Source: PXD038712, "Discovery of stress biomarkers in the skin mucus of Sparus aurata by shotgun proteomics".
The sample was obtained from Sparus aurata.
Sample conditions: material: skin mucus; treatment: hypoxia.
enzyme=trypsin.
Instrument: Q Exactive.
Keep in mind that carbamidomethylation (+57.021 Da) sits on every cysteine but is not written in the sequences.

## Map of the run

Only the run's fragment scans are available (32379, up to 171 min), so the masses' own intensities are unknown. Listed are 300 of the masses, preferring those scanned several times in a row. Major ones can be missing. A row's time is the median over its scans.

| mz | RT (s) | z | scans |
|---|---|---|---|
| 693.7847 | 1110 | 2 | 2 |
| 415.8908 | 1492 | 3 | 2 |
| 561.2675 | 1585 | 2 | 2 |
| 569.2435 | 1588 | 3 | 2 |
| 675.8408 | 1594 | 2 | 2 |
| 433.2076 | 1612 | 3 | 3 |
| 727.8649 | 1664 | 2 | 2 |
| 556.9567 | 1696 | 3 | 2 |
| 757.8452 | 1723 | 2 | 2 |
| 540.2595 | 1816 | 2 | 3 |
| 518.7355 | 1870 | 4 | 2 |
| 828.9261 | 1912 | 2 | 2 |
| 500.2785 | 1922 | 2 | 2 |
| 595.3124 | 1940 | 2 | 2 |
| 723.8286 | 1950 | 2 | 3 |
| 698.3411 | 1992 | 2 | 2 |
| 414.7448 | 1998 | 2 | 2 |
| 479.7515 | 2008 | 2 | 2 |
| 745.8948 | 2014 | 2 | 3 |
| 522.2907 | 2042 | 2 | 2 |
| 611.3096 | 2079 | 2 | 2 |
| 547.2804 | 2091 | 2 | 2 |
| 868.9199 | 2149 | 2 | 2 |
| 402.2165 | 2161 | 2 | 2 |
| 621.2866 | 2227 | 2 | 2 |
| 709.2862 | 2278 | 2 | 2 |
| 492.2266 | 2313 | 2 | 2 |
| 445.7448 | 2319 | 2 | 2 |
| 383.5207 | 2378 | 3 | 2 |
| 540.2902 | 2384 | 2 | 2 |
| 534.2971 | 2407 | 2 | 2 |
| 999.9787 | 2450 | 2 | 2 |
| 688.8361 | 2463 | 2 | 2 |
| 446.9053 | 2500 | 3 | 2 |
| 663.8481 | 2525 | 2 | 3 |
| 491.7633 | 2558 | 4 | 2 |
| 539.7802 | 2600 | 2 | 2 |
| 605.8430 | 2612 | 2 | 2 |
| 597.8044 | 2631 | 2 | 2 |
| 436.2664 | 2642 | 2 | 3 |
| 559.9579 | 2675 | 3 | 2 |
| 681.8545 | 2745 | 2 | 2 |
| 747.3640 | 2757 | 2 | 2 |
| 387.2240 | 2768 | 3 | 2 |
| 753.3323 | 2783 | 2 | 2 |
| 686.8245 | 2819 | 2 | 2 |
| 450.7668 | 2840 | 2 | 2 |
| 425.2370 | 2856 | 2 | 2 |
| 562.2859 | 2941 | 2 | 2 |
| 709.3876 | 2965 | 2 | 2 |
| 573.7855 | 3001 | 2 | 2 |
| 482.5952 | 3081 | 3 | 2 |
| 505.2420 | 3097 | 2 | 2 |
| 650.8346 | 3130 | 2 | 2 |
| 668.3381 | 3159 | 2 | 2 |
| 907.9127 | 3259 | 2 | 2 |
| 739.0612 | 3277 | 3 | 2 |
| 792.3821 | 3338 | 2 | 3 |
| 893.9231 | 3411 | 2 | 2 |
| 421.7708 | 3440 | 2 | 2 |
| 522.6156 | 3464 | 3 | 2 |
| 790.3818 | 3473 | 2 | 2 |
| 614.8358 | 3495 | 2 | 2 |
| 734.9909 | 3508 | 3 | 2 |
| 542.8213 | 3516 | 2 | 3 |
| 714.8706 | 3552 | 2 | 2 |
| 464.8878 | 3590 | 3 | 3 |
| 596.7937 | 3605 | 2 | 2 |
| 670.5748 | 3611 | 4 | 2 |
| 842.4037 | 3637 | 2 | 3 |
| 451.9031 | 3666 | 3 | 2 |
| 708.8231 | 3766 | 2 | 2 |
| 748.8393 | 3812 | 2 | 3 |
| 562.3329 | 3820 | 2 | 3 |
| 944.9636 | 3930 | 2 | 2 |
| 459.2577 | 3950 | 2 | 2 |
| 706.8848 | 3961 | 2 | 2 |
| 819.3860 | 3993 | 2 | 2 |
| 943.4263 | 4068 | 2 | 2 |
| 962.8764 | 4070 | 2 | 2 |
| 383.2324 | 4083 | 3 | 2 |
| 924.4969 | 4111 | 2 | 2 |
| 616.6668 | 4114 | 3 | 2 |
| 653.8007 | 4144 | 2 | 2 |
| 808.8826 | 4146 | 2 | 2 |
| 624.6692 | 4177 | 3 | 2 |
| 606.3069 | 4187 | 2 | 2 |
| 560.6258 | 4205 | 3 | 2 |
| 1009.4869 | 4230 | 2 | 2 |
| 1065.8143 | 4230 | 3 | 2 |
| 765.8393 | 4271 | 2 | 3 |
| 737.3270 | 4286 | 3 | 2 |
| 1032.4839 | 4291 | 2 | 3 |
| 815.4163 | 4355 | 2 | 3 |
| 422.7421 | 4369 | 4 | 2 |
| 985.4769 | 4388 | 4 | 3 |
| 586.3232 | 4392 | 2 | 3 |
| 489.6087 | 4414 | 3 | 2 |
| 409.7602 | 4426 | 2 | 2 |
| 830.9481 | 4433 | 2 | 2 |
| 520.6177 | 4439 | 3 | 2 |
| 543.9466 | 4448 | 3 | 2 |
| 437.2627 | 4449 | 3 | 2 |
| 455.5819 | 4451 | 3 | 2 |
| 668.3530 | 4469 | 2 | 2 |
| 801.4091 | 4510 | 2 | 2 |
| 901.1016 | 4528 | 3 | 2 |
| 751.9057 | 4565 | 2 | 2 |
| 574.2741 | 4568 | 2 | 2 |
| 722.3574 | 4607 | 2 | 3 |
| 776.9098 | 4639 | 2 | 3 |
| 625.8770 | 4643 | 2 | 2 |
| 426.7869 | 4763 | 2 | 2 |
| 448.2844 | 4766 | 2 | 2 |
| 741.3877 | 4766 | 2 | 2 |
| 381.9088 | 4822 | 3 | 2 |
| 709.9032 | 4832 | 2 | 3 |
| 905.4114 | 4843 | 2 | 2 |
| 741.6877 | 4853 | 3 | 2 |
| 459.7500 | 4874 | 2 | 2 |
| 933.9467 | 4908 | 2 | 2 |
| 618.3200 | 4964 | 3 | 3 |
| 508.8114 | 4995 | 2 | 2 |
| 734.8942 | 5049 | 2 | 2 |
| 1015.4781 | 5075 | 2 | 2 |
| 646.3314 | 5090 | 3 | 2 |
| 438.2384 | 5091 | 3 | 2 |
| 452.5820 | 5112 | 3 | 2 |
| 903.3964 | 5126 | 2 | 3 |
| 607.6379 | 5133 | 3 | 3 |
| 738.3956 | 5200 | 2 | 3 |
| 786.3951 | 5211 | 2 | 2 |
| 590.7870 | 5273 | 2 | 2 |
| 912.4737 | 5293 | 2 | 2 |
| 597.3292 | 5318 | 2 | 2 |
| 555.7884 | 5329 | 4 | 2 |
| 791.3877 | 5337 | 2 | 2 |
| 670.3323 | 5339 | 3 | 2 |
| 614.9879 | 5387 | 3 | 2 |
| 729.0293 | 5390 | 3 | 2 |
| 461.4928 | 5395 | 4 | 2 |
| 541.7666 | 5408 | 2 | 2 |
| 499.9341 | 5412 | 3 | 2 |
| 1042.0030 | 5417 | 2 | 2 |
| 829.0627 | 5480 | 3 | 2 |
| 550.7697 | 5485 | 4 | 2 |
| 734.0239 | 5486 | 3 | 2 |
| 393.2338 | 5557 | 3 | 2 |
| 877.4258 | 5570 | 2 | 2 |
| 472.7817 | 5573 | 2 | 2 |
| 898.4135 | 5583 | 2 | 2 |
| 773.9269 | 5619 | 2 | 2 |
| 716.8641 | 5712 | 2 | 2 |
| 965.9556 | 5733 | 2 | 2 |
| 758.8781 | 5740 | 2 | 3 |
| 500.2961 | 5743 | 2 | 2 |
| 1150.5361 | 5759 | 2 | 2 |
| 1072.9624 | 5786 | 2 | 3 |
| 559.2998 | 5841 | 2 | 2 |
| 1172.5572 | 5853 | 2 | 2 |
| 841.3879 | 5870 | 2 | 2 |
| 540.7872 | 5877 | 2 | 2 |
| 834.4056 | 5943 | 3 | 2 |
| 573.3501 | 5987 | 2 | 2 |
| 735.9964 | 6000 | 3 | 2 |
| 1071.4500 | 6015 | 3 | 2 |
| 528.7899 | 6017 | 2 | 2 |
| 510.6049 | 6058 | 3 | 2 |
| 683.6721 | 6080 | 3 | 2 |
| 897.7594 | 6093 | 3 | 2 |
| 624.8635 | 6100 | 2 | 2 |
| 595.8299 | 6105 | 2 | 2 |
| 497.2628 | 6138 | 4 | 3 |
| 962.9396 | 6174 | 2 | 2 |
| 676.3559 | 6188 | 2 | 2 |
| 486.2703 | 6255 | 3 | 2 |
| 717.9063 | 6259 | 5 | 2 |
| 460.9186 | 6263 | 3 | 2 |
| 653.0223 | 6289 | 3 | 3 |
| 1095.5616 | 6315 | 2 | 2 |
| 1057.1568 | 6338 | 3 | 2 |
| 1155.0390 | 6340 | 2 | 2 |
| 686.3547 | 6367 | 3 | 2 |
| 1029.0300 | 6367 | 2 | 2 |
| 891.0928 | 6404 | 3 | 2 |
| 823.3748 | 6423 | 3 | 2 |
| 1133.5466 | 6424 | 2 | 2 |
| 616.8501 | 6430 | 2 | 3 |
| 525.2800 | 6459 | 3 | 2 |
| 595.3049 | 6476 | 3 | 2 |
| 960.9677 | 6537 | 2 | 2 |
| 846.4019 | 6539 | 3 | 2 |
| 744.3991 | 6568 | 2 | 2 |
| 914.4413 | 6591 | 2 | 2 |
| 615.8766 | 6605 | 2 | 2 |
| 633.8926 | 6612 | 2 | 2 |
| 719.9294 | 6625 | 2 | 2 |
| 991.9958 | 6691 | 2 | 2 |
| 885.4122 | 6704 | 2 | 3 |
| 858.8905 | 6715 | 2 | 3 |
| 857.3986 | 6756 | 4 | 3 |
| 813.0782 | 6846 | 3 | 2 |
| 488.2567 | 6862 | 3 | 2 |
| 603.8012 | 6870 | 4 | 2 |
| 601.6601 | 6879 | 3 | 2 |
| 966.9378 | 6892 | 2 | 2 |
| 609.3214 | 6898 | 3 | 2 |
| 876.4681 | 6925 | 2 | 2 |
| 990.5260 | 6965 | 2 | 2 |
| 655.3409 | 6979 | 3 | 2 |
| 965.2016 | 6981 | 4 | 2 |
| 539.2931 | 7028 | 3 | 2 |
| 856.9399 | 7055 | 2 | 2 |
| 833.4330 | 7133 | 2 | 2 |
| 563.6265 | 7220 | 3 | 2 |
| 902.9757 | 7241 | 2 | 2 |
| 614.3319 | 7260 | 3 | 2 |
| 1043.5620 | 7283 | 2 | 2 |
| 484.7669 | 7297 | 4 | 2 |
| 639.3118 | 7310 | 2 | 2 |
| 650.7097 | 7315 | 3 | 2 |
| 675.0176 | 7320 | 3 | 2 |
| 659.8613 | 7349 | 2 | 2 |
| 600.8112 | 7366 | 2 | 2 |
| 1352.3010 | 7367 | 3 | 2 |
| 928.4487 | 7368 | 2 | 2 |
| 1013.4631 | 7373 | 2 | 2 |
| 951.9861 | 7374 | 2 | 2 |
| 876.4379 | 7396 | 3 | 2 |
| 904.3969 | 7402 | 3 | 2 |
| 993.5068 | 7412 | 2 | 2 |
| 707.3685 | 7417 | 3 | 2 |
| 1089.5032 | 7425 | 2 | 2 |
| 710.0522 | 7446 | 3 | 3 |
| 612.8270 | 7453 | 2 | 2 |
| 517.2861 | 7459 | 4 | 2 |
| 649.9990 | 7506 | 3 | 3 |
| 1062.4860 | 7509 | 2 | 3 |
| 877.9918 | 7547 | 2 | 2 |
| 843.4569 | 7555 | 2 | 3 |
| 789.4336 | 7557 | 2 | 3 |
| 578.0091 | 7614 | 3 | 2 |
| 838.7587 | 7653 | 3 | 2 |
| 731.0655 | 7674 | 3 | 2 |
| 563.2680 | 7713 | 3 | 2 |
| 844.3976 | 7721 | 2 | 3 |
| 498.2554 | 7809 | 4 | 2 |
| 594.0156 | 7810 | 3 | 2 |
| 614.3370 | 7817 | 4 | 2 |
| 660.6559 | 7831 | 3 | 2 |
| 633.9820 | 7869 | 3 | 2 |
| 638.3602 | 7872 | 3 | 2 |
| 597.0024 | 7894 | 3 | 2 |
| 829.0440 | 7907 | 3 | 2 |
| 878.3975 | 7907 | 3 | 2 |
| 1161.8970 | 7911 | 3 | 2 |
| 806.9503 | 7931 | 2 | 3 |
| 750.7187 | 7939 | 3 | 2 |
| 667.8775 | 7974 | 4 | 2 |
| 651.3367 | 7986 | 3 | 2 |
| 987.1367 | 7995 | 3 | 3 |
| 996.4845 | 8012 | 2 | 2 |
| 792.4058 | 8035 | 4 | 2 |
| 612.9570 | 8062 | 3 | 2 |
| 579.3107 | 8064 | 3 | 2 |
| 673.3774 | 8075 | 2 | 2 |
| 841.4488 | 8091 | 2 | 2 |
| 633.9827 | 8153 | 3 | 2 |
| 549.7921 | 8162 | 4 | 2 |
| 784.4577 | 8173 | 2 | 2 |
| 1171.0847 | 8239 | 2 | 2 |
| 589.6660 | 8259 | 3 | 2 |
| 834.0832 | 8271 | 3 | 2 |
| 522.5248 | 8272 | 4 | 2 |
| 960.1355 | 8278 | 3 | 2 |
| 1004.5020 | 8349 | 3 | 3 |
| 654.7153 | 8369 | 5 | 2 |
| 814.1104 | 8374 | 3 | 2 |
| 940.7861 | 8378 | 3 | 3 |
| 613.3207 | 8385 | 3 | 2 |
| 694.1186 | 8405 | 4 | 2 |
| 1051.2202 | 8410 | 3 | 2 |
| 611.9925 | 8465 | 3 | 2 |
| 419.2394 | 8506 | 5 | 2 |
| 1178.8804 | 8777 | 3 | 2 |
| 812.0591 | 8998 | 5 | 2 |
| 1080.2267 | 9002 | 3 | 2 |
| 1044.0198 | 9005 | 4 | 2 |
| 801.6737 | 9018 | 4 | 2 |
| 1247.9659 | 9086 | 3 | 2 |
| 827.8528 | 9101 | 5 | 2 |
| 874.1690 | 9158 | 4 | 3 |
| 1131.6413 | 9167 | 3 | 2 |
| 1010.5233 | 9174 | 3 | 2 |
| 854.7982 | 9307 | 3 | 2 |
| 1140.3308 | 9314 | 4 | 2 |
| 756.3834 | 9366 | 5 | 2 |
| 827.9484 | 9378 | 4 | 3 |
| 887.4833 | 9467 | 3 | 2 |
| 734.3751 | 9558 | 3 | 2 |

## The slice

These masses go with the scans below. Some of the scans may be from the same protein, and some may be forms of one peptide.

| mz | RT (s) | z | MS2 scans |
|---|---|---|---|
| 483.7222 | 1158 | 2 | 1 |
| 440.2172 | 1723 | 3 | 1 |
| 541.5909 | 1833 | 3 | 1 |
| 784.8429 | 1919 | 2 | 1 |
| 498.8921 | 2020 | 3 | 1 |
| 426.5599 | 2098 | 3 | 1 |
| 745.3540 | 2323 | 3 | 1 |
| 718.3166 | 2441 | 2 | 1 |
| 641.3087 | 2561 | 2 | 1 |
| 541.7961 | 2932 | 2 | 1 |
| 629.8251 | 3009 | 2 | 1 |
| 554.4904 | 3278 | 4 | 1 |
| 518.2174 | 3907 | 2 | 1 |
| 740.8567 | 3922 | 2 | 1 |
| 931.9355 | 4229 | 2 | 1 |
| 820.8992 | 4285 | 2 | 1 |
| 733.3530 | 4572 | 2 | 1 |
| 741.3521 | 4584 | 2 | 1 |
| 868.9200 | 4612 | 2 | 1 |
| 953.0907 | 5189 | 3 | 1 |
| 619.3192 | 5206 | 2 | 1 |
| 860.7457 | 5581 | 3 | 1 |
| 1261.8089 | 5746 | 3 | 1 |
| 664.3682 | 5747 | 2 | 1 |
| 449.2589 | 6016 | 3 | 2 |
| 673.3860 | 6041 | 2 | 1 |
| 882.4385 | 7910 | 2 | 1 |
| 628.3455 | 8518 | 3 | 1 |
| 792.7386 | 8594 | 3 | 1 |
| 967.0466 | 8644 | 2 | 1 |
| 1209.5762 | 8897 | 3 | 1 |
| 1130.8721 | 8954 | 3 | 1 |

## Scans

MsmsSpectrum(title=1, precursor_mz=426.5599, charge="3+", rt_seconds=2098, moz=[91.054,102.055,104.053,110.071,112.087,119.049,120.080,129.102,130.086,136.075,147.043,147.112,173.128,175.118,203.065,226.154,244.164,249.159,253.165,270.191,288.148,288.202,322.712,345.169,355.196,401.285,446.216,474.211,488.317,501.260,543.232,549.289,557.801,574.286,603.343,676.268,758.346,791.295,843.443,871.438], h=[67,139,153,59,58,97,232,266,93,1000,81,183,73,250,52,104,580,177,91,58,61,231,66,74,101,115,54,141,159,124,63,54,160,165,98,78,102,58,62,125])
Peak annotations: 147.112 -> y1 +K; 244.164 -> y2 +P; 501.260 -> y9++; 557.801 -> y10++ +I; 129.102 -> y1-H2O; 130.086 -> y1-NH3; 226.154 -> y2-H2O; 355.196 -> y3-H2O; 549.289 -> y10-NH3++; 249.159 -> a2; 270.191 -> internal IR; 102.055 -> imm E; 112.087 -> imm R-NH3; 120.080 -> imm F; 136.075 -> imm Y
First choice: YIRPGNGFEPK (confidence 0.90)
Protein: Glutathione peroxidase 1-like (GPX1, A0ACD6B6X8)
Apparently also in the isolation window: RMGESDDSILR, charge 3, m/z 426.88; its peaks: 175.118 -> y1; 288.148 -> b2; 288.202 -> y2; 345.169 -> b3; 401.285 -> y3; 474.211 -> b4; 488.317 -> y4; 603.343 -> y5; 676.268 -> b6; 791.295 -> b7

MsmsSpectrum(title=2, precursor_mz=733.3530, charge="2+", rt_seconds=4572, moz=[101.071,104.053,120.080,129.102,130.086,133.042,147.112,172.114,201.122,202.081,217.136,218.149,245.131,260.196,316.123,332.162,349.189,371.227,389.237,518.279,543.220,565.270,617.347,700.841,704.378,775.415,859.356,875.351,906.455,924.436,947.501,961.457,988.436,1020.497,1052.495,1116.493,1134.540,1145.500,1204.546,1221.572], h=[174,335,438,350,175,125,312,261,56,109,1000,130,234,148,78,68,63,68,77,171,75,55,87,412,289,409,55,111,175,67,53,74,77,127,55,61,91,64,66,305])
Peak annotations: 147.112 -> y1 +K; 260.196 -> y2 +L; 389.237 -> y3 +E; 518.279 -> y4 +E; 617.347 -> y5 +V; 704.378 -> y6 +S; 775.415 -> y7 +A; 906.455 -> y8 +M; 1020.497 -> y9 +N; 1134.540 -> y10 +N; 1221.572 -> y11 +S; 245.131 -> b2 +ML; 332.162 -> b3 +S; 129.102 -> y1-H2O; 130.086 -> y1-NH3; 371.227 -> y3-H2O; 1204.546 -> y11-NH3; 543.220 -> b5-NH3; 217.136 -> a2; 201.122 -> internal LS; 202.081 -> internal SN; 316.123 -> internal SNN; 104.053 -> imm M
First choice: MLSNNMASVEELK (confidence 0.99)
Protein: Pyruvate dehydrogenase E1 component subunit alpha (pdha1a, A0A671TQF2)

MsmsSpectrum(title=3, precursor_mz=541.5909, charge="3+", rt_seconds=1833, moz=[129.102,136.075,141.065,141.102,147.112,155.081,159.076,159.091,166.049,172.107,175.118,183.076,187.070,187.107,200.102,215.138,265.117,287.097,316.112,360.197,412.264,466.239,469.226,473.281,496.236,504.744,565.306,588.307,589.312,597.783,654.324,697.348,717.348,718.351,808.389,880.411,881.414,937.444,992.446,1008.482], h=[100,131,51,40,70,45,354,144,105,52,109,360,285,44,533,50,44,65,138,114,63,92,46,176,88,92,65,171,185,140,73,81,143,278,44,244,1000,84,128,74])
Peak annotations: 147.112 -> y1 +K; 412.264 -> y3 +HK; 937.444 -> y8; 469.226 -> y8++; 1008.482 -> y9 +A; 504.744 -> y9++; 597.783 -> y10++ +W; 654.324 -> y11++ +L; 187.070 -> b2 +DA; 316.112 -> b3 +E; 129.102 -> y1-H2O; 496.236 -> y9-NH3++; 159.076 -> a2; 159.091 -> imm W
First choice: DAELWASAHDDHKK (confidence 0.99)
Protein: Saxitoxin and tetrodotoxin-binding protein 1-like (LOC115577674, A0A671UWA6)
Apparently also in the isolation window: AQYEDIANR, charge 2, m/z 540.26; its peaks: 175.118 -> y1; 200.102 -> b2; 360.197 -> y3; 473.281 -> y4; 588.307 -> y5; 717.348 -> y6; 880.411 -> y7

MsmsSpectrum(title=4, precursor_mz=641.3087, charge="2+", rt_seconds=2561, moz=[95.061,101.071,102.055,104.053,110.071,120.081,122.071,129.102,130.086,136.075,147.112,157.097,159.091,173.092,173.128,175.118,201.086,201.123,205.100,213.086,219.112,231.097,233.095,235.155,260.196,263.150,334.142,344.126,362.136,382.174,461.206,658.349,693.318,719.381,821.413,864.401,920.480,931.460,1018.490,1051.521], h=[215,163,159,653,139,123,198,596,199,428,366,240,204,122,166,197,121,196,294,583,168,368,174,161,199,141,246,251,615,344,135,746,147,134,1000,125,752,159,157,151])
Peak annotations: 147.112 -> y1 +K; 658.349 -> y5; 821.413 -> y6 +Y; 920.480 -> y7 +V; 1051.521 -> y8 +M; 231.097 -> b2 +(ac)-ST; 362.136 -> b3 +M; 461.206 -> b4 +V; 129.102 -> y1-H2O; 130.086 -> y1-NH3; 213.086 -> b2-H2O; 344.126 -> b3-H2O; 102.055 -> a1; 334.142 -> a3; 205.100 -> internal TM-CO; 233.095 -> internal TM; 104.053 -> imm M; 136.075 -> imm Y
First choice: (ac)-STMVYPREEK (confidence 0.99)
Protein: Kinesin light chain (klc1b, A0A671W9M0)

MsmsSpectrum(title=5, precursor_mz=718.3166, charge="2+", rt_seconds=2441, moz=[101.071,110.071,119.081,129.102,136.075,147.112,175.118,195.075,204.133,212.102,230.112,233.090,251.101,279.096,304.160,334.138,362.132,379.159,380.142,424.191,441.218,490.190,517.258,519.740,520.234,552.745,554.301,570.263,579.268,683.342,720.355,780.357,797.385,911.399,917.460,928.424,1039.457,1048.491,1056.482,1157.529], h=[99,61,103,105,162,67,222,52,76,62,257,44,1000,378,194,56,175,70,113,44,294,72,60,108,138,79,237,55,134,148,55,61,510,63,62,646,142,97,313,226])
Peak annotations: 175.118 -> y1 +R; 304.160 -> y2 +E; 441.218 -> y3 +H; 554.301 -> y4 +L; 683.342 -> y5 +E; 797.385 -> y6 +N; 928.424 -> y7 +M; 1056.482 -> y8 +Q; 1157.529 -> y9 +T; 579.268 -> y9++; 279.096 -> b2 +DY; 380.142 -> b3 +T; 424.191 -> y3-NH3; 780.357 -> y6-NH3; 911.399 -> y7-NH3; 1039.457 -> y8-NH3; 519.740 -> y8-H2O++; 520.234 -> y8-NH3++; 570.263 -> y9-H2O++; 362.132 -> b3-H2O; 490.190 -> b4-H2O; 251.101 -> a2; 212.102 -> internal TQ-H2O; 230.112 -> internal TQ; 101.071 -> imm Q; 110.071 -> imm H; 136.075 -> imm Y
First choice: DYTQMNELHER (confidence 0.99)
Protein: Glutathione peroxidase 1-like (GPX1, A0ACD6B6X8)

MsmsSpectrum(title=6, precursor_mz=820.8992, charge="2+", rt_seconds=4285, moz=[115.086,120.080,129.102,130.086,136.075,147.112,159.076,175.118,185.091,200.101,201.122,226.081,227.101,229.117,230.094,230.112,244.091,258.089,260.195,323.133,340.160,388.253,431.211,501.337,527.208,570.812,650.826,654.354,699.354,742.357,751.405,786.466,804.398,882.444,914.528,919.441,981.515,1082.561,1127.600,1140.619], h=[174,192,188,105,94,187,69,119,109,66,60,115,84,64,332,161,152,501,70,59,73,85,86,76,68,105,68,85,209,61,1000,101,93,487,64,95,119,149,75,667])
Peak annotations: 147.112 -> y1 +K; 260.195 -> y2 +I; 388.253 -> y3 +Q; 501.337 -> y4 +I; 786.466 -> y7 +GDI; 914.528 -> y8 +Q; 1140.619 -> y10 +PE; 570.812 -> y10++; 650.826 -> y11++ +C; 699.354 -> y12++ +P; 244.091 -> b2 +EN; 129.102 -> y1-H2O; 130.086 -> y1-NH3; 226.081 -> b2-H2O; 323.133 -> b3-H2O; 527.208 -> internal PEQGD
First choice: ENPCPEQGDIIQIK (confidence 0.99)
Protein: Negative elongation factor complex member A (NELFA, A0A671UG52)

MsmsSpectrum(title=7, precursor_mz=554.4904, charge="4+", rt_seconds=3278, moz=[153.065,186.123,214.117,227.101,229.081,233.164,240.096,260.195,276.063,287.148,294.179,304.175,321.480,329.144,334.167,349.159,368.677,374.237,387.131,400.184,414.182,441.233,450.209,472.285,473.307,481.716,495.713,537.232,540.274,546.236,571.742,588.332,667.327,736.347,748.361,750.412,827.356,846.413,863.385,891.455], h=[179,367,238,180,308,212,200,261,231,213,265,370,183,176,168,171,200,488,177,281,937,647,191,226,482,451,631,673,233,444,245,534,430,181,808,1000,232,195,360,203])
Peak annotations: 260.195 -> y2 +LK; 374.237 -> y3 +N; 473.307 -> y4 +V; 588.332 -> y5 +D; 748.361 -> y6 +C; 863.385 -> y7 +D; 304.175 -> b2 +FR; 441.233 -> b3 +H; 667.327 -> b5 +PE; 334.167 -> b5++; 827.356 -> b6 +C; 414.182 -> b6++; 495.713 -> b7++ +Y; 546.236 -> b8++ +T; 287.148 -> b2-NH3; 537.232 -> b8-H2O++; 186.123 -> internal VN-CO; 214.117 -> internal VN; 227.101 -> internal PE; 276.063 -> internal DC; 329.144 -> internal DVN; 387.131 -> internal PEC
First choice: FRHPECYTCTDCDVNLK (confidence 0.99)
Protein: PDZ and LIM domain 1 (elfin) (PDLIM1, A0A671XU00)

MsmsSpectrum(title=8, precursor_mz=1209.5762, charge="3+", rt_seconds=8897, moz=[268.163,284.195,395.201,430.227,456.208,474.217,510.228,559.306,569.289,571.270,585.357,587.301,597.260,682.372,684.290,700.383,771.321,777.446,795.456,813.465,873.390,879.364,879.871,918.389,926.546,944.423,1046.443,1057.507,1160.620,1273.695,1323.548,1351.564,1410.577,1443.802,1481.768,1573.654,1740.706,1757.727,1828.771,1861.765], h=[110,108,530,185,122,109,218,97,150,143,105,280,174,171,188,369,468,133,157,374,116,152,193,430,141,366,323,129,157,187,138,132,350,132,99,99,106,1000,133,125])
Peak annotations: none
First choice: none found

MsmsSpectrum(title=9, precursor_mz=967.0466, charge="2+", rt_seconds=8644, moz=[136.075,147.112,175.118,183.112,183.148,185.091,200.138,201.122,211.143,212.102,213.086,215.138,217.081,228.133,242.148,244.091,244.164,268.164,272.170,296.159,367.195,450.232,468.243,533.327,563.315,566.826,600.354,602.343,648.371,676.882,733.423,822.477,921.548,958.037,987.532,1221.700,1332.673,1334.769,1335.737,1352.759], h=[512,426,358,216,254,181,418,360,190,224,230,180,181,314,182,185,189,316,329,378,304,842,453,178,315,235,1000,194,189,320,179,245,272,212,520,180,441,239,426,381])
Peak annotations: 175.118 -> y1 +R; 272.170 -> y2 +P; 600.354 -> y5 +ATR; 648.371 -> y12++; 1352.759 -> y13 +G; 676.882 -> y13++; 733.423 -> y14++ +I; 296.159 -> b3 +(pyro)-QAL; 367.195 -> b4 +A; 468.243 -> b5 +T; 1335.737 -> y13-NH3; 450.232 -> b5-H2O; 563.315 -> b6-H2O; 268.164 -> a3; 958.037 -> p-H2O++; 183.112 -> internal IS-H2O; 183.148 -> internal PI-CO; 201.122 -> internal IS; 211.143 -> internal PI; 215.138 -> internal TI
First choice: (pyro)-QALATIGPISVAIDATRPR (confidence 0.90)
Protein: Cystein proteinase inhibitor protein salarin (CTSS, A0A671VG63)

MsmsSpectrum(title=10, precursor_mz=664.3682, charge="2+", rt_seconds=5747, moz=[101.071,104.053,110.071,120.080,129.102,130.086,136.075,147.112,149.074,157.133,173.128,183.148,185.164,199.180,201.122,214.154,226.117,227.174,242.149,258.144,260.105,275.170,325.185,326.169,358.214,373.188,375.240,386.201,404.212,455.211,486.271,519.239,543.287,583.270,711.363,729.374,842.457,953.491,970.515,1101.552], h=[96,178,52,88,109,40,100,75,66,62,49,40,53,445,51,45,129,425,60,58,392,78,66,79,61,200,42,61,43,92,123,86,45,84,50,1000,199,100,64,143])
Peak annotations: 147.112 -> y1 +K; 275.170 -> y2 +Q; 404.212 -> y3 +E; 519.239 -> y4 +D; 729.374 -> y6 +PL; 842.457 -> y7 +I; 970.515 -> y8 +Q; 1101.552 -> y9 +M; 227.174 -> b2 +IL; 358.214 -> b3 +M; 486.271 -> b4 +Q; 129.102 -> y1-H2O; 130.086 -> y1-NH3; 258.144 -> y2-NH3; 386.201 -> y3-H2O; 711.363 -> y6-H2O; 953.491 -> y8-NH3; 199.180 -> a2; 214.154 -> internal QI-CO; 242.149 -> internal QI; 260.105 -> internal MQ; 326.169 -> internal PLD; 373.188 -> internal LMQ; 455.211 -> internal PLDE; 583.270 -> internal PLDEQ; 101.071 -> imm Q; 104.053 -> imm M
First choice: ILMQIPLDEQK (confidence 0.99)
Protein: Serine peptidase inhibitor, Kunitz type 1 a (spint1a, A0A671XD07)

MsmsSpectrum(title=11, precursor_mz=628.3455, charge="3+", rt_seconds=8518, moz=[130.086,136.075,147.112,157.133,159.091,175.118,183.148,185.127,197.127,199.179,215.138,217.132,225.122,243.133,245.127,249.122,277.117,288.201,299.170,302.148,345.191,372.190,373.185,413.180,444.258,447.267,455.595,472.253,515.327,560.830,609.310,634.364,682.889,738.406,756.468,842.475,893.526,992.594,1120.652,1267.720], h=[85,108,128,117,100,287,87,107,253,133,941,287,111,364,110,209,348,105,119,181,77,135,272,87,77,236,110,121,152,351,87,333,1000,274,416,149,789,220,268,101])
Peak annotations: 175.118 -> y1 +R; 288.201 -> y2 +L; 515.327 -> y4 +NI; 756.468 -> y6 +QI; 893.526 -> y7 +H; 447.267 -> y7++; 992.594 -> y8 +V; 1120.652 -> y10 +GA; 560.830 -> y10++; 1267.720 -> y11 +F; 634.364 -> y11++; 682.889 -> y12++ +P; 243.133 -> b2 +EL; 738.406 -> y13-H2O++; 225.122 -> b2-H2O; 372.190 -> b3-H2O; 215.138 -> a2; 217.132 -> internal PF-CO; 245.127 -> internal PF; 249.122 -> internal FE-CO; 277.117 -> internal FE; 302.148 -> internal PFG; 373.185 -> internal PFGA; 472.253 -> internal PFGAV; 609.310 -> internal PFGAVH
First choice: ELFEPFGAVHQINILR (confidence 0.99)
Protein: CUGBP Elav-like family member 2 (CELF2, A0A671V707)

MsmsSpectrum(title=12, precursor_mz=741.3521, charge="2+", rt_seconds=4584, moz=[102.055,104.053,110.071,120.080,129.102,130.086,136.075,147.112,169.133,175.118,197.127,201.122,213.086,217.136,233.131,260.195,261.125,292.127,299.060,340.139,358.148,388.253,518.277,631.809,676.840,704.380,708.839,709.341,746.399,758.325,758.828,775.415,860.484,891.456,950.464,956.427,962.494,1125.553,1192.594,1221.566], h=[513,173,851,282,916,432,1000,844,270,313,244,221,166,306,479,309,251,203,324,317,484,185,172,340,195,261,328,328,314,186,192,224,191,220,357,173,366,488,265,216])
Against scan 2, this peptide measures about 16.00 Da heavier. The peaks in common include scan 2's y1, y2, y4, y6, y7 and y11. Moved by the same mass: that scan's b2 to 261.125.
Peak annotations: 147.112 -> y1 +K; 260.195 -> y2 +L; 518.277 -> y4 +EE; 704.380 -> y6 +SV; 775.415 -> y7 +A; 1221.566 -> y11; 261.125 -> b2 +M(ox)L; 129.102 -> y1-H2O; 130.086 -> y1-NH3; 197.127 -> b2-CH4SO; 233.131 -> a2; 102.055 -> imm E; 104.053 -> imm M
First choice: M(ox)LSNNMASVEELK (confidence 0.99)
Protein: Pyruvate dehydrogenase E1 component subunit alpha (pdha1a, A0A671TQF2)

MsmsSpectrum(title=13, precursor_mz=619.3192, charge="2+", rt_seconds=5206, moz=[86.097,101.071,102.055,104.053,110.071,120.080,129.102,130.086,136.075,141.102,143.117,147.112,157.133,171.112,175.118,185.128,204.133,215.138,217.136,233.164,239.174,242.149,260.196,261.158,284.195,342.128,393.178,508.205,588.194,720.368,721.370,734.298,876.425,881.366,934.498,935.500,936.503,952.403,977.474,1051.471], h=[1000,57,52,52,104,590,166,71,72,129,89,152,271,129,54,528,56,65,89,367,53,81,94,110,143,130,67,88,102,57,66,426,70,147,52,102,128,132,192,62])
Peak annotations: 147.112 -> y1 +K; 260.196 -> y2 +I; 876.425 -> y8; 977.474 -> y9 +T; 261.158 -> b2 +FL; 129.102 -> y1-H2O; 130.086 -> y1-NH3; 233.164 -> a2; 215.138 -> internal LT; 86.097 -> imm L/I; 102.055 -> imm E; 120.080 -> imm F
First choice: FLTSDIEGDIK (confidence 0.90)
Protein: Glutathione peroxidase 1-like (GPX1, A0ACD6B6X8)

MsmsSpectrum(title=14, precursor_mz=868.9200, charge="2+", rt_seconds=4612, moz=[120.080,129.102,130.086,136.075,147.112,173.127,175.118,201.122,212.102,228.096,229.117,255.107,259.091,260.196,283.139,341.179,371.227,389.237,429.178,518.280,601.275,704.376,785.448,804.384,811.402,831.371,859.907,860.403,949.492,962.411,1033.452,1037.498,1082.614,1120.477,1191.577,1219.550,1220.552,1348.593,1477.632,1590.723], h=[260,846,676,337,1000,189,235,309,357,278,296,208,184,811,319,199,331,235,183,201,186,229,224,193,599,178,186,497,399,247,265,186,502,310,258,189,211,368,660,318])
Against scan 2, this peptide measures about 271.13 Da heavier. Recurring here: that scan's y1, y2, y3, y4 and y6.
Peak annotations: 147.112 -> y1 +K; 260.196 -> y2 +L; 389.237 -> y3 +E; 518.280 -> y4 +E; 704.376 -> y6 +SV; 811.402 -> y14++; 831.371 -> b7; 962.411 -> b8 +M; 1033.452 -> b9 +A; 1120.477 -> b10 +S; 1219.550 -> b11 +V; 1348.593 -> b12 +E; 1477.632 -> b13 +E; 1590.723 -> b14 +L; 129.102 -> y1-H2O; 130.086 -> y1-NH3; 371.227 -> y3-H2O; 255.107 -> b2-NH3; 601.275 -> b11-H2O++; 859.907 -> p-H2O++; 860.403 -> p-NH3++; 173.127 -> internal LS-CO; 201.122 -> internal LS; 229.117 -> internal VE; 259.091 -> internal EE; 1220.552 -> b11 iso1
First choice: DRMLSNNMASVEELK (confidence 0.99)
Protein: Pyruvate dehydrogenase E1 component subunit alpha (pdha1a, A0A671TQF2)

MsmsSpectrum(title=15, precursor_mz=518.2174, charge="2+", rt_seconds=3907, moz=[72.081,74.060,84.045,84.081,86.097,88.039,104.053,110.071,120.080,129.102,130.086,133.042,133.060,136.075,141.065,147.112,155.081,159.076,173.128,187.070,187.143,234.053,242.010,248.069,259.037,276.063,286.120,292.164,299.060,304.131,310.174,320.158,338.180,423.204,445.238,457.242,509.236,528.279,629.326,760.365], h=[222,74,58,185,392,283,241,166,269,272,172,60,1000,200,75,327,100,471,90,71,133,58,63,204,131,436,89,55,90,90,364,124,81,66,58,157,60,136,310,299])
Peak annotations: 147.112 -> y1 +K; 310.174 -> y2 +Y; 457.242 -> y3 +F; 528.279 -> y4 +A; 629.326 -> y5 +T; 760.365 -> y6 +M; 276.063 -> b2 +DC; 129.102 -> y1-H2O; 130.086 -> y1-NH3; 292.164 -> y2-H2O; 88.039 -> a1; 248.069 -> a2; 286.120 -> internal MTA-H2O; 304.131 -> internal MTA; 320.158 -> internal TAF; 74.060 -> imm T; 84.081 -> imm K-NH3; 104.053 -> imm M; 120.080 -> imm F; 133.042 -> imm C(cam); 136.075 -> imm Y
First choice: DCMTAFYK (confidence 0.99)
Protein: Saxitoxin and tetrodotoxin-binding protein 1-like (LOC115577674, A0A671UWA6)

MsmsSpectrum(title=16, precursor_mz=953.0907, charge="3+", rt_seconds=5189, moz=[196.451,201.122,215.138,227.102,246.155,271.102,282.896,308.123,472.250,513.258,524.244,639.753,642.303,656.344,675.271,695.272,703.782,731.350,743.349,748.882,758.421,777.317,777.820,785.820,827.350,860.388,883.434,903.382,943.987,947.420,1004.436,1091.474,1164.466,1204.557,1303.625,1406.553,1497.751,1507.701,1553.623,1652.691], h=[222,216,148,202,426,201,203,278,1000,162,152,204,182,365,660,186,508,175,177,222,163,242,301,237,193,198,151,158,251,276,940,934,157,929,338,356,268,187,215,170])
Peak annotations: none
First choice: unknown

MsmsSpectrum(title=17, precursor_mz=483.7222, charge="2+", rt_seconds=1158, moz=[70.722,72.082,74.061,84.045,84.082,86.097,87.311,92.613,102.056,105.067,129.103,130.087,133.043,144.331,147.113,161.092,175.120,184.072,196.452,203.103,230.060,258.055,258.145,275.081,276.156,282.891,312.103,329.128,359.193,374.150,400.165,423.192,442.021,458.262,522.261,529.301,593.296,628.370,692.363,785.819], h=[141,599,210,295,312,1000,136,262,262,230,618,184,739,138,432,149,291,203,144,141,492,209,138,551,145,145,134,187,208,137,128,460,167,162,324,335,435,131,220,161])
Peak annotations: 147.113 -> y1 +K; 276.156 -> y2 +E; 423.192 -> y3 +M(ox); 522.261 -> y4 +V; 593.296 -> y5 +A; 692.363 -> y6 +V; 275.081 -> b2 +CN; 374.150 -> b3 +V; 129.103 -> y1-H2O; 130.087 -> y1-NH3; 258.145 -> y2-H2O; 359.193 -> y3-CH4SO; 458.262 -> y4-CH4SO; 529.301 -> y5-CH4SO; 628.370 -> y6-CH4SO; 258.055 -> b2-NH3; 133.043 -> a1; 72.082 -> imm V; 84.045 -> imm E-H2O; 84.082 -> imm K-NH3; 102.056 -> imm E
First choice: CNVAVM(ox)EK (confidence 0.99)
Protein: Serine peptidase inhibitor, Kunitz type 1 a (spint1a, A0A671XD07)

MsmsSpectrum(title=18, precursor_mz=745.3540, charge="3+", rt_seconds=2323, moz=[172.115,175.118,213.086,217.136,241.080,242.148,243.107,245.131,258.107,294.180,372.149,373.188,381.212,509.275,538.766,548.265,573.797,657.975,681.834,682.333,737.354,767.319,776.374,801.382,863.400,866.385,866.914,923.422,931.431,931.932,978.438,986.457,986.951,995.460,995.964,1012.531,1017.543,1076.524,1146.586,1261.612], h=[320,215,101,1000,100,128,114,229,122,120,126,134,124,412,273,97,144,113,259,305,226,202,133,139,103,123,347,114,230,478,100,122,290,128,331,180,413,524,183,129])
Peak annotations: 294.180 -> y2 +FK; 381.212 -> y3 +S; 1017.543 -> y9; 509.275 -> y9++; 1146.586 -> y10 +E; 573.797 -> y10++; 1261.612 -> y11 +D; 681.834 -> y12++ +T; 866.914 -> y15++ +NQQ; 931.431 -> y16++ +E; 995.460 -> y17++ +Q; 245.131 -> b2 +ML; 373.188 -> b3 +Q; 737.354 -> y13-NH3++; 801.382 -> y14-NH3++; 986.457 -> y17-H2O++; 986.951 -> y17-NH3++; 217.136 -> a2; 242.148 -> internal LQ; 243.107 -> internal NQ; 258.107 -> internal QE; 372.149 -> internal QEN; 682.333 -> y12++ iso1; 931.932 -> y16++ iso1
First choice: MLQENQQTDEPPRQSASFK (confidence 0.99)
Protein: PDZ and LIM domain 1 (elfin) (PDLIM1, A0A671XU00)

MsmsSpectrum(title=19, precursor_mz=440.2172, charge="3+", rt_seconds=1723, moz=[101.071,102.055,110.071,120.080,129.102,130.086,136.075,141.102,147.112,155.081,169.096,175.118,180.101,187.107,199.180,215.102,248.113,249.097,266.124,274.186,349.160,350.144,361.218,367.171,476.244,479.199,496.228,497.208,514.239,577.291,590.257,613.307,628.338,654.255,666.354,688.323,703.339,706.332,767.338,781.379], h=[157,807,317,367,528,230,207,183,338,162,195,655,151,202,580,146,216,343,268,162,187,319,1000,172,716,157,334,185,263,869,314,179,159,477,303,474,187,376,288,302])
Peak annotations: 175.118 -> y1 +R; 274.186 -> y2 +V; 361.218 -> y3 +S; 476.244 -> y4 +D; 577.291 -> y5 +T; 706.332 -> y6 +E; 266.124 -> b2 +QH; 367.171 -> b3 +T; 514.239 -> b4 +F; 613.307 -> b5 +V; 688.323 -> y6-H2O; 248.113 -> b2-H2O; 249.097 -> b2-NH3; 349.160 -> b3-H2O; 350.144 -> b3-NH3; 496.228 -> b4-H2O; 497.208 -> b4-NH3; 101.071 -> a1; 169.096 -> internal SV-H2O; 187.107 -> internal SV; 102.055 -> imm E; 110.071 -> imm H; 120.080 -> imm F
First choice: QHTFVETDSVR (confidence 0.99)
Protein: Coatomer subunit delta (ARCN1, A0A671UKN7)

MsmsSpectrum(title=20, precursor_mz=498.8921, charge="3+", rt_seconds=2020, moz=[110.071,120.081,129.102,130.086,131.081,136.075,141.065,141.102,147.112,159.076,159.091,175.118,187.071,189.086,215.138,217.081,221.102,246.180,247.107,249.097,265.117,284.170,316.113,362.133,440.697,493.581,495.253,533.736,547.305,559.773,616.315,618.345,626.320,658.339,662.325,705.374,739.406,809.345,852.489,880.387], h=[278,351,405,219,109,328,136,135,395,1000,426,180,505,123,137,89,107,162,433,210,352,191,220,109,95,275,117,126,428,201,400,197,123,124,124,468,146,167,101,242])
Compared with scan 3, this peptide measures about 128.10 Da lighter. The peaks in common include scan 3's b2, b3 and y1. Moved by the same mass, divided by the ion's charge: that scan's y3 to 284.170 (y2 here), y8 to 809.345 (y7 here), y9 to 880.387 (y8 here), y9++ to 440.697 (y8++ here), y10++ to 533.736 (y9++ here).
Peak annotations: 147.112 -> y1 +K; 284.170 -> y2 +H; 809.345 -> y7; 880.387 -> y8 +A; 440.697 -> y8++; 533.736 -> y9++ +W; 187.071 -> b2 +DA; 316.113 -> b3 +E; 129.102 -> y1-H2O; 130.086 -> y1-NH3; 159.076 -> a2; 110.071 -> imm H; 159.091 -> imm W
First choice: DAELWASAHDDHK (confidence 0.99)
Protein: Saxitoxin and tetrodotoxin-binding protein 1-like (LOC115577674, A0A671UWA6)

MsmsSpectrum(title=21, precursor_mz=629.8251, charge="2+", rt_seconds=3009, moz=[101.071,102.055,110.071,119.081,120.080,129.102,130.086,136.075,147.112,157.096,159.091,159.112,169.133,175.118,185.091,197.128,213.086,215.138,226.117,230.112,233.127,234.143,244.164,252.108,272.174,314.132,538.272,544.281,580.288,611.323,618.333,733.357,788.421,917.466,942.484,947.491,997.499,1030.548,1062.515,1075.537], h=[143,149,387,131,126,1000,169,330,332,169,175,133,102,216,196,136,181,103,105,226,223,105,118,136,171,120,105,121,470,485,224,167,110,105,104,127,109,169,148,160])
Peak annotations: 147.112 -> y1 +K; 618.333 -> y4 +WRE; 733.357 -> y5 +D; 947.491 -> y7 +TI; 1062.515 -> y8 +D; 580.288 -> y9++ +P; 197.128 -> b2 +VP; 129.102 -> y1-H2O; 130.086 -> y1-NH3; 169.133 -> a2; 314.132 -> internal PDT; 102.055 -> imm E; 159.091 -> imm W
First choice: VPDTIDWREK (confidence 0.99)
Protein: Cystein proteinase inhibitor protein salarin (CTSS, A0A671VG63)

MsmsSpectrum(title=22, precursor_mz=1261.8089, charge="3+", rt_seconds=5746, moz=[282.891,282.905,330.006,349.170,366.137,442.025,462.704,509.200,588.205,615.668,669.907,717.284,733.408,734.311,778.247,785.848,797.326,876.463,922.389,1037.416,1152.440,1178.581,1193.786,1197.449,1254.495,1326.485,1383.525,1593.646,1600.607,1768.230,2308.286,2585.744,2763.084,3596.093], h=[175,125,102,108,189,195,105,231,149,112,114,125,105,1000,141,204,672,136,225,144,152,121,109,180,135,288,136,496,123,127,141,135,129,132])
Peak annotations: 349.170 -> y3 +SDK; 509.200 -> y4 +C; 734.311 -> y6 +PQ; 922.389 -> y8 +ST; 1037.416 -> y9 +D; 1197.449 -> y10 +C; 1326.485 -> y11 +E; 1593.646 -> y14 +PGL; 797.326 -> y14++; 1152.440 -> b10; 717.284 -> y6-NH3; 588.205 -> internal PQCSD
First choice: CGAPCTTEQFTCGN(deam)GCCLDPGLECDSTPQCSDK (confidence 0.80) or CGAPCTTEQFTCGNGCCLDPGLECDSTPQCSDK as its M+1 isotope (confidence 0.05)
Protein: Serine peptidase inhibitor, Kunitz type 1 a (spint1a, A0A671XD07)

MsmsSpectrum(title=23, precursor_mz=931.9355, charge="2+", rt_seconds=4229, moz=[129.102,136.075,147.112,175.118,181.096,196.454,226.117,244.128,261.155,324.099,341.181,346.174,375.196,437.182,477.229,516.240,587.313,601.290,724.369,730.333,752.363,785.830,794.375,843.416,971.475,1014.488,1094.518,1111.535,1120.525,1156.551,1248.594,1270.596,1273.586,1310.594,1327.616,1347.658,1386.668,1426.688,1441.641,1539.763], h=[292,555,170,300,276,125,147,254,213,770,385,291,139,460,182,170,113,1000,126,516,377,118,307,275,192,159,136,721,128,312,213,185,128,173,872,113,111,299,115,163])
Peak annotations: 175.118 -> y1 +R; 375.196 -> y3 +AE; 601.290 -> y5 +PE; 730.333 -> y6 +E; 843.416 -> y7 +I; 971.475 -> y8 +Q; 1156.551 -> y10 +GQ; 1270.596 -> y11 +N; 1327.616 -> y12 +G; 1426.688 -> y13 +V; 1539.763 -> y14 +L; 324.099 -> b2 +YC; 437.182 -> b3 +L; 1310.594 -> y12-NH3; 136.075 -> imm Y
First choice: YCLVGNGQQIEPEAER (confidence 0.99)
Protein: Translation initiation factor eIF2B subunit gamma (EIF2B3, A0A671X985)

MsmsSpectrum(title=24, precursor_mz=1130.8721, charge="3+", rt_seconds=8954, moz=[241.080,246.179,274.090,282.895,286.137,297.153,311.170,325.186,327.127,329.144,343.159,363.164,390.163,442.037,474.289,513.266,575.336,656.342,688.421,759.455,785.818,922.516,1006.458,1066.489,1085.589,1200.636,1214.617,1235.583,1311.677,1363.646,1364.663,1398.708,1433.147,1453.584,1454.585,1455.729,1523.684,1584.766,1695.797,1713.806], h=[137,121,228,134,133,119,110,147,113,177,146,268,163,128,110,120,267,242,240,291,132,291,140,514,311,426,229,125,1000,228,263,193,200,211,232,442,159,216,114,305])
Peak annotations: 246.179 -> y2 +VK; 474.289 -> y4 +DL; 575.336 -> y5 +T; 688.421 -> y6 +L; 759.455 -> y7 +A; 922.516 -> y8 +Y; 1085.589 -> y9 +Y; 1214.617 -> y10 +E; 1311.677 -> y11 +P; 656.342 -> y11++; 1398.708 -> y12 +S; 1455.729 -> y13 +G; 1584.766 -> y14 +E; 1713.806 -> y15 +E; 363.164 -> b3 +SQF; 1006.458 -> b9; 1695.797 -> y15-H2O; 286.137 -> internal DGI; 343.159 -> internal NLD; 390.163 -> internal PEY
First choice: SQFMDGINLDIEQSVEEGSPEYYALTDLVK (confidence 0.99)
Protein: Di-N-acetylchitobiase (CTBS, A0A671YW26)

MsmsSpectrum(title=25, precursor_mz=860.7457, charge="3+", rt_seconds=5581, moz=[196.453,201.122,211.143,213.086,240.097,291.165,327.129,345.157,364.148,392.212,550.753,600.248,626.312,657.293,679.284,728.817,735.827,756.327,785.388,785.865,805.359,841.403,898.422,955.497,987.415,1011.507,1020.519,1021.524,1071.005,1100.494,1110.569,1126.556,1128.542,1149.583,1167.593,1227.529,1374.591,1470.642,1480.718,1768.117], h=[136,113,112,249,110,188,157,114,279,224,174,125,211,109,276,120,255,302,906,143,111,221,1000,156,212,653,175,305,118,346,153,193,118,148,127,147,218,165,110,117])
Peak annotations: 291.165 -> y3 +SGK; 392.212 -> y4 +T; 626.312 -> y6 +SF; 841.403 -> y8 +SQ; 898.422 -> y9 +G; 1011.507 -> y10 +L; 1110.569 -> y11 +V; 1167.593 -> y12 +G; 1480.718 -> y15 +PDT; 1071.005 -> y20++; 211.143 -> b2 +LP; 1100.494 -> b9; 550.753 -> b9++; 1470.642 -> b13; 735.827 -> b13++; 1149.583 -> y12-H2O; 213.086 -> internal PD; 327.129 -> internal PDN
First choice: LPDNPERYDPDTGVLGSQSFTSGK (confidence 0.90)
Protein: Tripartite motif-containing protein 35-like (LOC115595440, A0A671WRC4)

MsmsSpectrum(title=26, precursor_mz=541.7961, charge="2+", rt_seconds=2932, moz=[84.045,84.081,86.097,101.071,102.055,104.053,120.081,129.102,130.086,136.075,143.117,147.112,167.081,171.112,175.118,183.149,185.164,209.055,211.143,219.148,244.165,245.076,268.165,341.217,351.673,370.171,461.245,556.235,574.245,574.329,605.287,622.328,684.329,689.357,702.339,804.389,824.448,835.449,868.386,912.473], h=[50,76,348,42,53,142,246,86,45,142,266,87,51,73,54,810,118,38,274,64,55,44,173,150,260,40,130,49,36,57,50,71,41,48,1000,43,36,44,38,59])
Peak annotations: 147.112 -> y1 +K; 605.287 -> y6; 702.339 -> y7 +P; 351.673 -> y7++; 912.473 -> y9 +PI; 171.112 -> b2 +GL; 268.165 -> b3 +P; 129.102 -> y1-H2O; 130.086 -> y1-NH3; 684.329 -> y7-H2O; 143.117 -> a2; 183.149 -> internal LP-CO; 211.143 -> internal LP; 370.171 -> internal PGSQ; 556.235 -> internal PGSQGE; 84.045 -> imm E-H2O; 84.081 -> imm K-NH3; 86.097 -> imm L/I; 101.071 -> imm Q; 102.055 -> imm E
First choice: GLPIPGSQGEK (confidence 0.99)
Protein: Serine peptidase inhibitor, Kunitz type 1 a (spint1a, A0A671XD07)

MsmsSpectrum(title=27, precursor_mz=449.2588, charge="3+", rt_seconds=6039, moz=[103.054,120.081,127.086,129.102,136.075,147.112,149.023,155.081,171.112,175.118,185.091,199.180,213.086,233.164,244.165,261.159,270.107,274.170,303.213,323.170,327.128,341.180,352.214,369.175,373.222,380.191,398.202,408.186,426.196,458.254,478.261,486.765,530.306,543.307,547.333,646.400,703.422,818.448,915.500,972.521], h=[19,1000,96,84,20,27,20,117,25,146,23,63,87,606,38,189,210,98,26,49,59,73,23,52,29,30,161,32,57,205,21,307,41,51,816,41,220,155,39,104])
Peak annotations: 175.118 -> y1 +R; 303.213 -> y2 +K; 547.333 -> y4 +PF; 274.170 -> y4++; 646.400 -> y5 +V; 703.422 -> y6 +G; 352.214 -> y6++; 818.448 -> y7 +D; 915.500 -> y8 +P; 458.254 -> y8++; 972.521 -> y9 +G; 486.765 -> y9++; 543.307 -> y10++ +I; 261.159 -> b2 +FL; 530.306 -> y4-NH3; 233.164 -> a2; 127.086 -> internal GP-CO; 155.081 -> internal GP; 171.112 -> internal IG; 185.091 -> internal PD-CO; 213.086 -> internal PD; 270.107 -> internal GPD; 327.128 -> internal GPDG; 369.175 -> internal PDGV; 373.222 -> internal PFK; 120.081 -> imm F
First choice: FLIGPDGVPFKR (confidence 0.99)
Protein: Glutathione peroxidase 1-like (GPX1, A0ACD6B6X8)

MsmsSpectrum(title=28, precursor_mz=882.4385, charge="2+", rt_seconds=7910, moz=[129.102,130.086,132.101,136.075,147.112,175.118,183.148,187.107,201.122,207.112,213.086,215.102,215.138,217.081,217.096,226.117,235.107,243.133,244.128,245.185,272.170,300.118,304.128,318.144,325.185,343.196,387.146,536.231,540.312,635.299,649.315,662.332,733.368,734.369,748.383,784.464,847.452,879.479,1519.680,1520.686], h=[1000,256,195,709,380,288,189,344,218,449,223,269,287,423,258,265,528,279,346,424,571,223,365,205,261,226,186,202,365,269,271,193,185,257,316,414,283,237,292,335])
Peak annotations: 132.101 -> y1 +L; 245.185 -> y2 +I; 879.479 -> y7; 235.107 -> b2 +FS; 1519.680 -> b13; 217.096 -> b2-H2O; 304.128 -> b3-H2O; 207.112 -> a2; 343.196 -> internal VDK; 536.231 -> internal DKYE; 136.075 -> imm Y; 1520.686 -> b13 iso1
First choice: FSSETSFVVDKYEIL (confidence 0.90)
Protein: Coatomer subunit delta (ARCN1, A0A671UKN7)

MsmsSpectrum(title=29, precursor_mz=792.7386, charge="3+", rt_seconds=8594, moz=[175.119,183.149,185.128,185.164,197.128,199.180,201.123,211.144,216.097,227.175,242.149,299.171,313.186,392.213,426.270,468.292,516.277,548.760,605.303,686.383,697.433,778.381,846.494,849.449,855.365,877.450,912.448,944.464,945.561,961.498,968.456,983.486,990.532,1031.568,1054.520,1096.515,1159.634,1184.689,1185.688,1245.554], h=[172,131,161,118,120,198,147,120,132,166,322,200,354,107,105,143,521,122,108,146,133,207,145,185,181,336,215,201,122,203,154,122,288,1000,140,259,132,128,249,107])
Peak annotations: 516.277 -> y5; 686.383 -> y7 +GL; 944.464 -> y9 +EE; 778.381 -> b8; 877.450 -> b9 +V; 990.532 -> b10 +L; 201.123 -> y2-NH3; 849.449 -> a9; 299.171 -> internal QLG
First choice: HDQLGLGGVLLDDVEEGLPNSAK (confidence 0.90)
Protein: Transcription initiation factor IIE subunit beta (GTF2E2, A0A671XH70)
Apparently also in the isolation window: NYHPNTQIQILAAGAETM(ox)LFK, charge 3, m/z 792.74; its peaks: 855.365 -> b7; 912.448 -> y8; 968.456 -> b8; 983.486 -> y9; 1054.520 -> y10; 1096.515 -> b9

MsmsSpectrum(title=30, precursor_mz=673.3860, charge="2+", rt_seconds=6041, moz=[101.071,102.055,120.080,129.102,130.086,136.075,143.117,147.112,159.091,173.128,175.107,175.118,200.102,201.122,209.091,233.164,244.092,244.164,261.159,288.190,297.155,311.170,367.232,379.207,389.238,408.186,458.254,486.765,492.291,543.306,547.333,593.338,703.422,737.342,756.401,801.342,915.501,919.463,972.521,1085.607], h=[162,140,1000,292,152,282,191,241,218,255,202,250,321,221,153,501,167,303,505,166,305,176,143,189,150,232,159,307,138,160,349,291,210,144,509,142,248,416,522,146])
Same neutral mass as scan 27, in a different charge state and at about the same time. The peaks in common include scan 27's y1, y4, y6, y8, y8++, y9, y9++ and y10++.
Peak annotations: 175.118 -> y1 +R; 547.333 -> y4 +PFK; 703.422 -> y6 +GV; 915.501 -> y8 +PD; 458.254 -> y8++; 972.521 -> y9 +G; 486.765 -> y9++; 1085.607 -> y10 +I; 543.306 -> y10++; 261.159 -> b2 +FL; 233.164 -> a2; 120.080 -> imm F
First choice: FLIGPDGVPFKR (confidence 0.99)
Protein: Glutathione peroxidase 1-like (GPX1, A0ACD6B6X8)
Apparently also in the isolation window: EPAQYYTLFGR, charge 2, m/z 672.83; its peaks: 379.207 -> y3; 492.291 -> y4; 593.338 -> y5; 756.401 -> y6; 919.463 -> y7

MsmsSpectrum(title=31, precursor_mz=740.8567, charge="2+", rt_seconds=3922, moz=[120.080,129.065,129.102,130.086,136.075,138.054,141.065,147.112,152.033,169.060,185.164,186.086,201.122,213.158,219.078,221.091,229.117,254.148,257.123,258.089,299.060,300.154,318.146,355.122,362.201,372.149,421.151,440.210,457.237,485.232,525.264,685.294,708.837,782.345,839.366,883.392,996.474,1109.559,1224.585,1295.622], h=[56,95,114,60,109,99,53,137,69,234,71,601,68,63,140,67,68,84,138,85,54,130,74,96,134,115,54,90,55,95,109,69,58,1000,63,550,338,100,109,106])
Peak annotations: 147.112 -> y1 +K; 362.201 -> y4 +SGA; 525.264 -> y5 +Y; 685.294 -> y6 +C; 782.345 -> y7 +P; 883.392 -> y8 +T; 996.474 -> y9 +L; 1109.559 -> y10 +L; 1224.585 -> y11 +D; 1295.622 -> y12 +A; 186.086 -> b2 +GQ; 257.123 -> b3 +A; 372.149 -> b4 +D; 485.232 -> b5 +L; 129.102 -> y1-H2O; 130.086 -> y1-NH3; 201.122 -> y2-NH3; 169.060 -> b2-NH3; 355.122 -> b4-NH3; 457.237 -> a5; 129.065 -> internal GA; 229.117 -> internal DL; 258.089 -> internal PC; 300.154 -> internal ADL; 421.151 -> internal PCY; 136.075 -> imm Y
First choice: GQADLLTPCYSGAK (confidence 0.90)
Protein: Beta-hexosaminidase (HEXB, A0A671W3X0)

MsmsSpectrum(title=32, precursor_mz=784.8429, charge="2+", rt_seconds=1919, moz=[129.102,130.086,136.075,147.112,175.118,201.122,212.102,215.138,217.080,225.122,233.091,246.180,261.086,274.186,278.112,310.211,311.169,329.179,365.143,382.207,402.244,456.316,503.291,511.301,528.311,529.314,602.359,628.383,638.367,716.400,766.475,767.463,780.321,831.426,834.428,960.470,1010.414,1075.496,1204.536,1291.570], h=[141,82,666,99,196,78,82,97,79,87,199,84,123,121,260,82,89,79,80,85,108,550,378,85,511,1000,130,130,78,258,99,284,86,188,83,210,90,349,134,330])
Peak annotations: 175.118 -> y1 +R; 274.186 -> y2 +V; 402.244 -> y3 +Q; 503.291 -> y4 +T; 602.359 -> y5 +V; 716.400 -> y6 +N; 831.426 -> y7 +D; 960.470 -> y8 +E; 1075.496 -> y9 +D; 1204.536 -> y10 +E; 1291.570 -> y11 +S; 278.112 -> b2 +YN; 365.143 -> b3 +S; 261.086 -> b2-NH3; 201.122 -> internal VT; 217.080 -> internal SE; 311.169 -> internal VTQ-H2O; 329.179 -> internal VTQ; 136.075 -> imm Y
First choice: YNSEDEDNVTQVR (confidence 0.99)
Protein: Catalase (CAT, A0A671V6X8)

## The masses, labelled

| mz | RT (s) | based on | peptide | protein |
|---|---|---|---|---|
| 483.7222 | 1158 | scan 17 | CNVAVM(ox)EK | spint1a |
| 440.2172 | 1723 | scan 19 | QHTFVETDSVR | ARCN1 |
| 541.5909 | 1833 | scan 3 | DAELWASAHDDHKK | Saxitoxin and tetrodotoxin-binding protein 1-like (A0A671UWA6) |
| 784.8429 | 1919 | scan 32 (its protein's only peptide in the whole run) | YNSEDEDNVTQVR | CAT (rests on one peptide) |
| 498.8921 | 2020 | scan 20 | DAELWASAHDDHK | Saxitoxin and tetrodotoxin-binding protein 1-like (A0A671UWA6) |
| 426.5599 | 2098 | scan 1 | YIRPGNGFEPK | GPX1 |
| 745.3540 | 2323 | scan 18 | MLQENQQTDEPPRQSASFK | PDLIM1 |
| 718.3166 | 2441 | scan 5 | DYTQMNELHER | GPX1 |
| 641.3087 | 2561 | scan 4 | (ac)-STMVYPREEK | klc1b |
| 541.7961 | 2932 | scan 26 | GLPIPGSQGEK | spint1a |
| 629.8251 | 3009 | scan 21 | VPDTIDWREK | CTSS |
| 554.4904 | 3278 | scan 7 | FRHPECYTCTDCDVNLK | PDLIM1 |
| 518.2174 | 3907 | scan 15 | DCMTAFYK | Saxitoxin and tetrodotoxin-binding protein 1-like (A0A671UWA6) |
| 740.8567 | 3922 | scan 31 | GQADLLTPCYSGAK | HEXB |
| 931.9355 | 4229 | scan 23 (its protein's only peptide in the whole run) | YCLVGNGQQIEPEAER | EIF2B3 (rests on one peptide) |
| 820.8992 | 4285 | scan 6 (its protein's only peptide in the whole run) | ENPCPEQGDIIQIK | NELFA (rests on one peptide) |
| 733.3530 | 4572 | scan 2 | MLSNNMASVEELK | pdha1a |
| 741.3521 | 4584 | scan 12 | M(ox)LSNNMASVEELK | pdha1a |
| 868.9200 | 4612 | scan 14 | DRMLSNNMASVEELK | pdha1a |
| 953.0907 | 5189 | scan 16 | unknown | - |
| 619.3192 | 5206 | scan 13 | FLTSDIEGDIK | GPX1 |
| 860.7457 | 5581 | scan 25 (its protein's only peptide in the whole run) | LPDNPERYDPDTGVLGSQSFTSGK | Tripartite motif-containing protein 35-like (A0A671WRC4) (rests on one peptide) |
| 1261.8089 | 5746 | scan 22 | CGAPCTTEQFTCGN(deam)GCCLDPGLECDSTPQCSDK (uncertain) | spint1a |
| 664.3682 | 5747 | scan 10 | ILMQIPLDEQK | spint1a |
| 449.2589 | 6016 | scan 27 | FLIGPDGVPFKR | GPX1 |
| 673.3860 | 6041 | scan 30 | FLIGPDGVPFKR | GPX1 |
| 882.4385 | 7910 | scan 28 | FSSETSFVVDKYEIL | ARCN1 |
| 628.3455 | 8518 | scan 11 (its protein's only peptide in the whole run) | ELFEPFGAVHQINILR | CELF2 (rests on one peptide) |
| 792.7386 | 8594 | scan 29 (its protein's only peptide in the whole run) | HDQLGLGGVLLDDVEEGLPNSAK | GTF2E2 (rests on one peptide) |
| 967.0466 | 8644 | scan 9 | (pyro)-QALATIGPISVAIDATRPR | CTSS |
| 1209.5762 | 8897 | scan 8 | unknown | - |
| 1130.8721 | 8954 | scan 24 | SQFMDGINLDIEQSVEEGSPEYYALTDLVK | CTBS |

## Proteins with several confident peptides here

- Scans 1, 5, 13, 27 and 30: 4 peptides of Glutathione peroxidase 1-like (GPX1, A0ACD6B6X8). These scans cover residues 42-52, 85-95, 154-165 and 170-180 of its 187 residues.
- Scans 2, 12 and 14: 2 peptides of Pyruvate dehydrogenase E1 component subunit alpha (pdha1a, A0A671TQF2). These scans cover residues 335-349 of its 403 residues.
- Scans 3, 15 and 20: 3 peptides of Saxitoxin and tetrodotoxin-binding protein 1-like (LOC115577674, A0A671UWA6). These scans cover residues 139-146 and 164-177 of its 226 residues.
- Scans 7 and 18: 2 peptides of PDZ and LIM domain 1 (elfin) (PDLIM1, A0A671XU00). These scans cover residues 195-213 and 271-287 of its 322 residues.
- Scans 9 and 21: 2 peptides of Cystein proteinase inhibitor protein salarin (CTSS, A0A671VG63). These scans cover residues 134-143 and 261-279 of its 352 residues.
- Scans 10, 17, 22 and 26: 4 peptides of Serine peptidase inhibitor, Kunitz type 1 a (spint1a, A0A671XD07). These scans cover residues 80-87, 302-345 and 360-370 of its 509 residues.
- Scans 19 and 28: 2 peptides of Coatomer subunit delta (ARCN1, A0A671UKN7). These scans cover residues 57-67 and 508-522 of its 522 residues.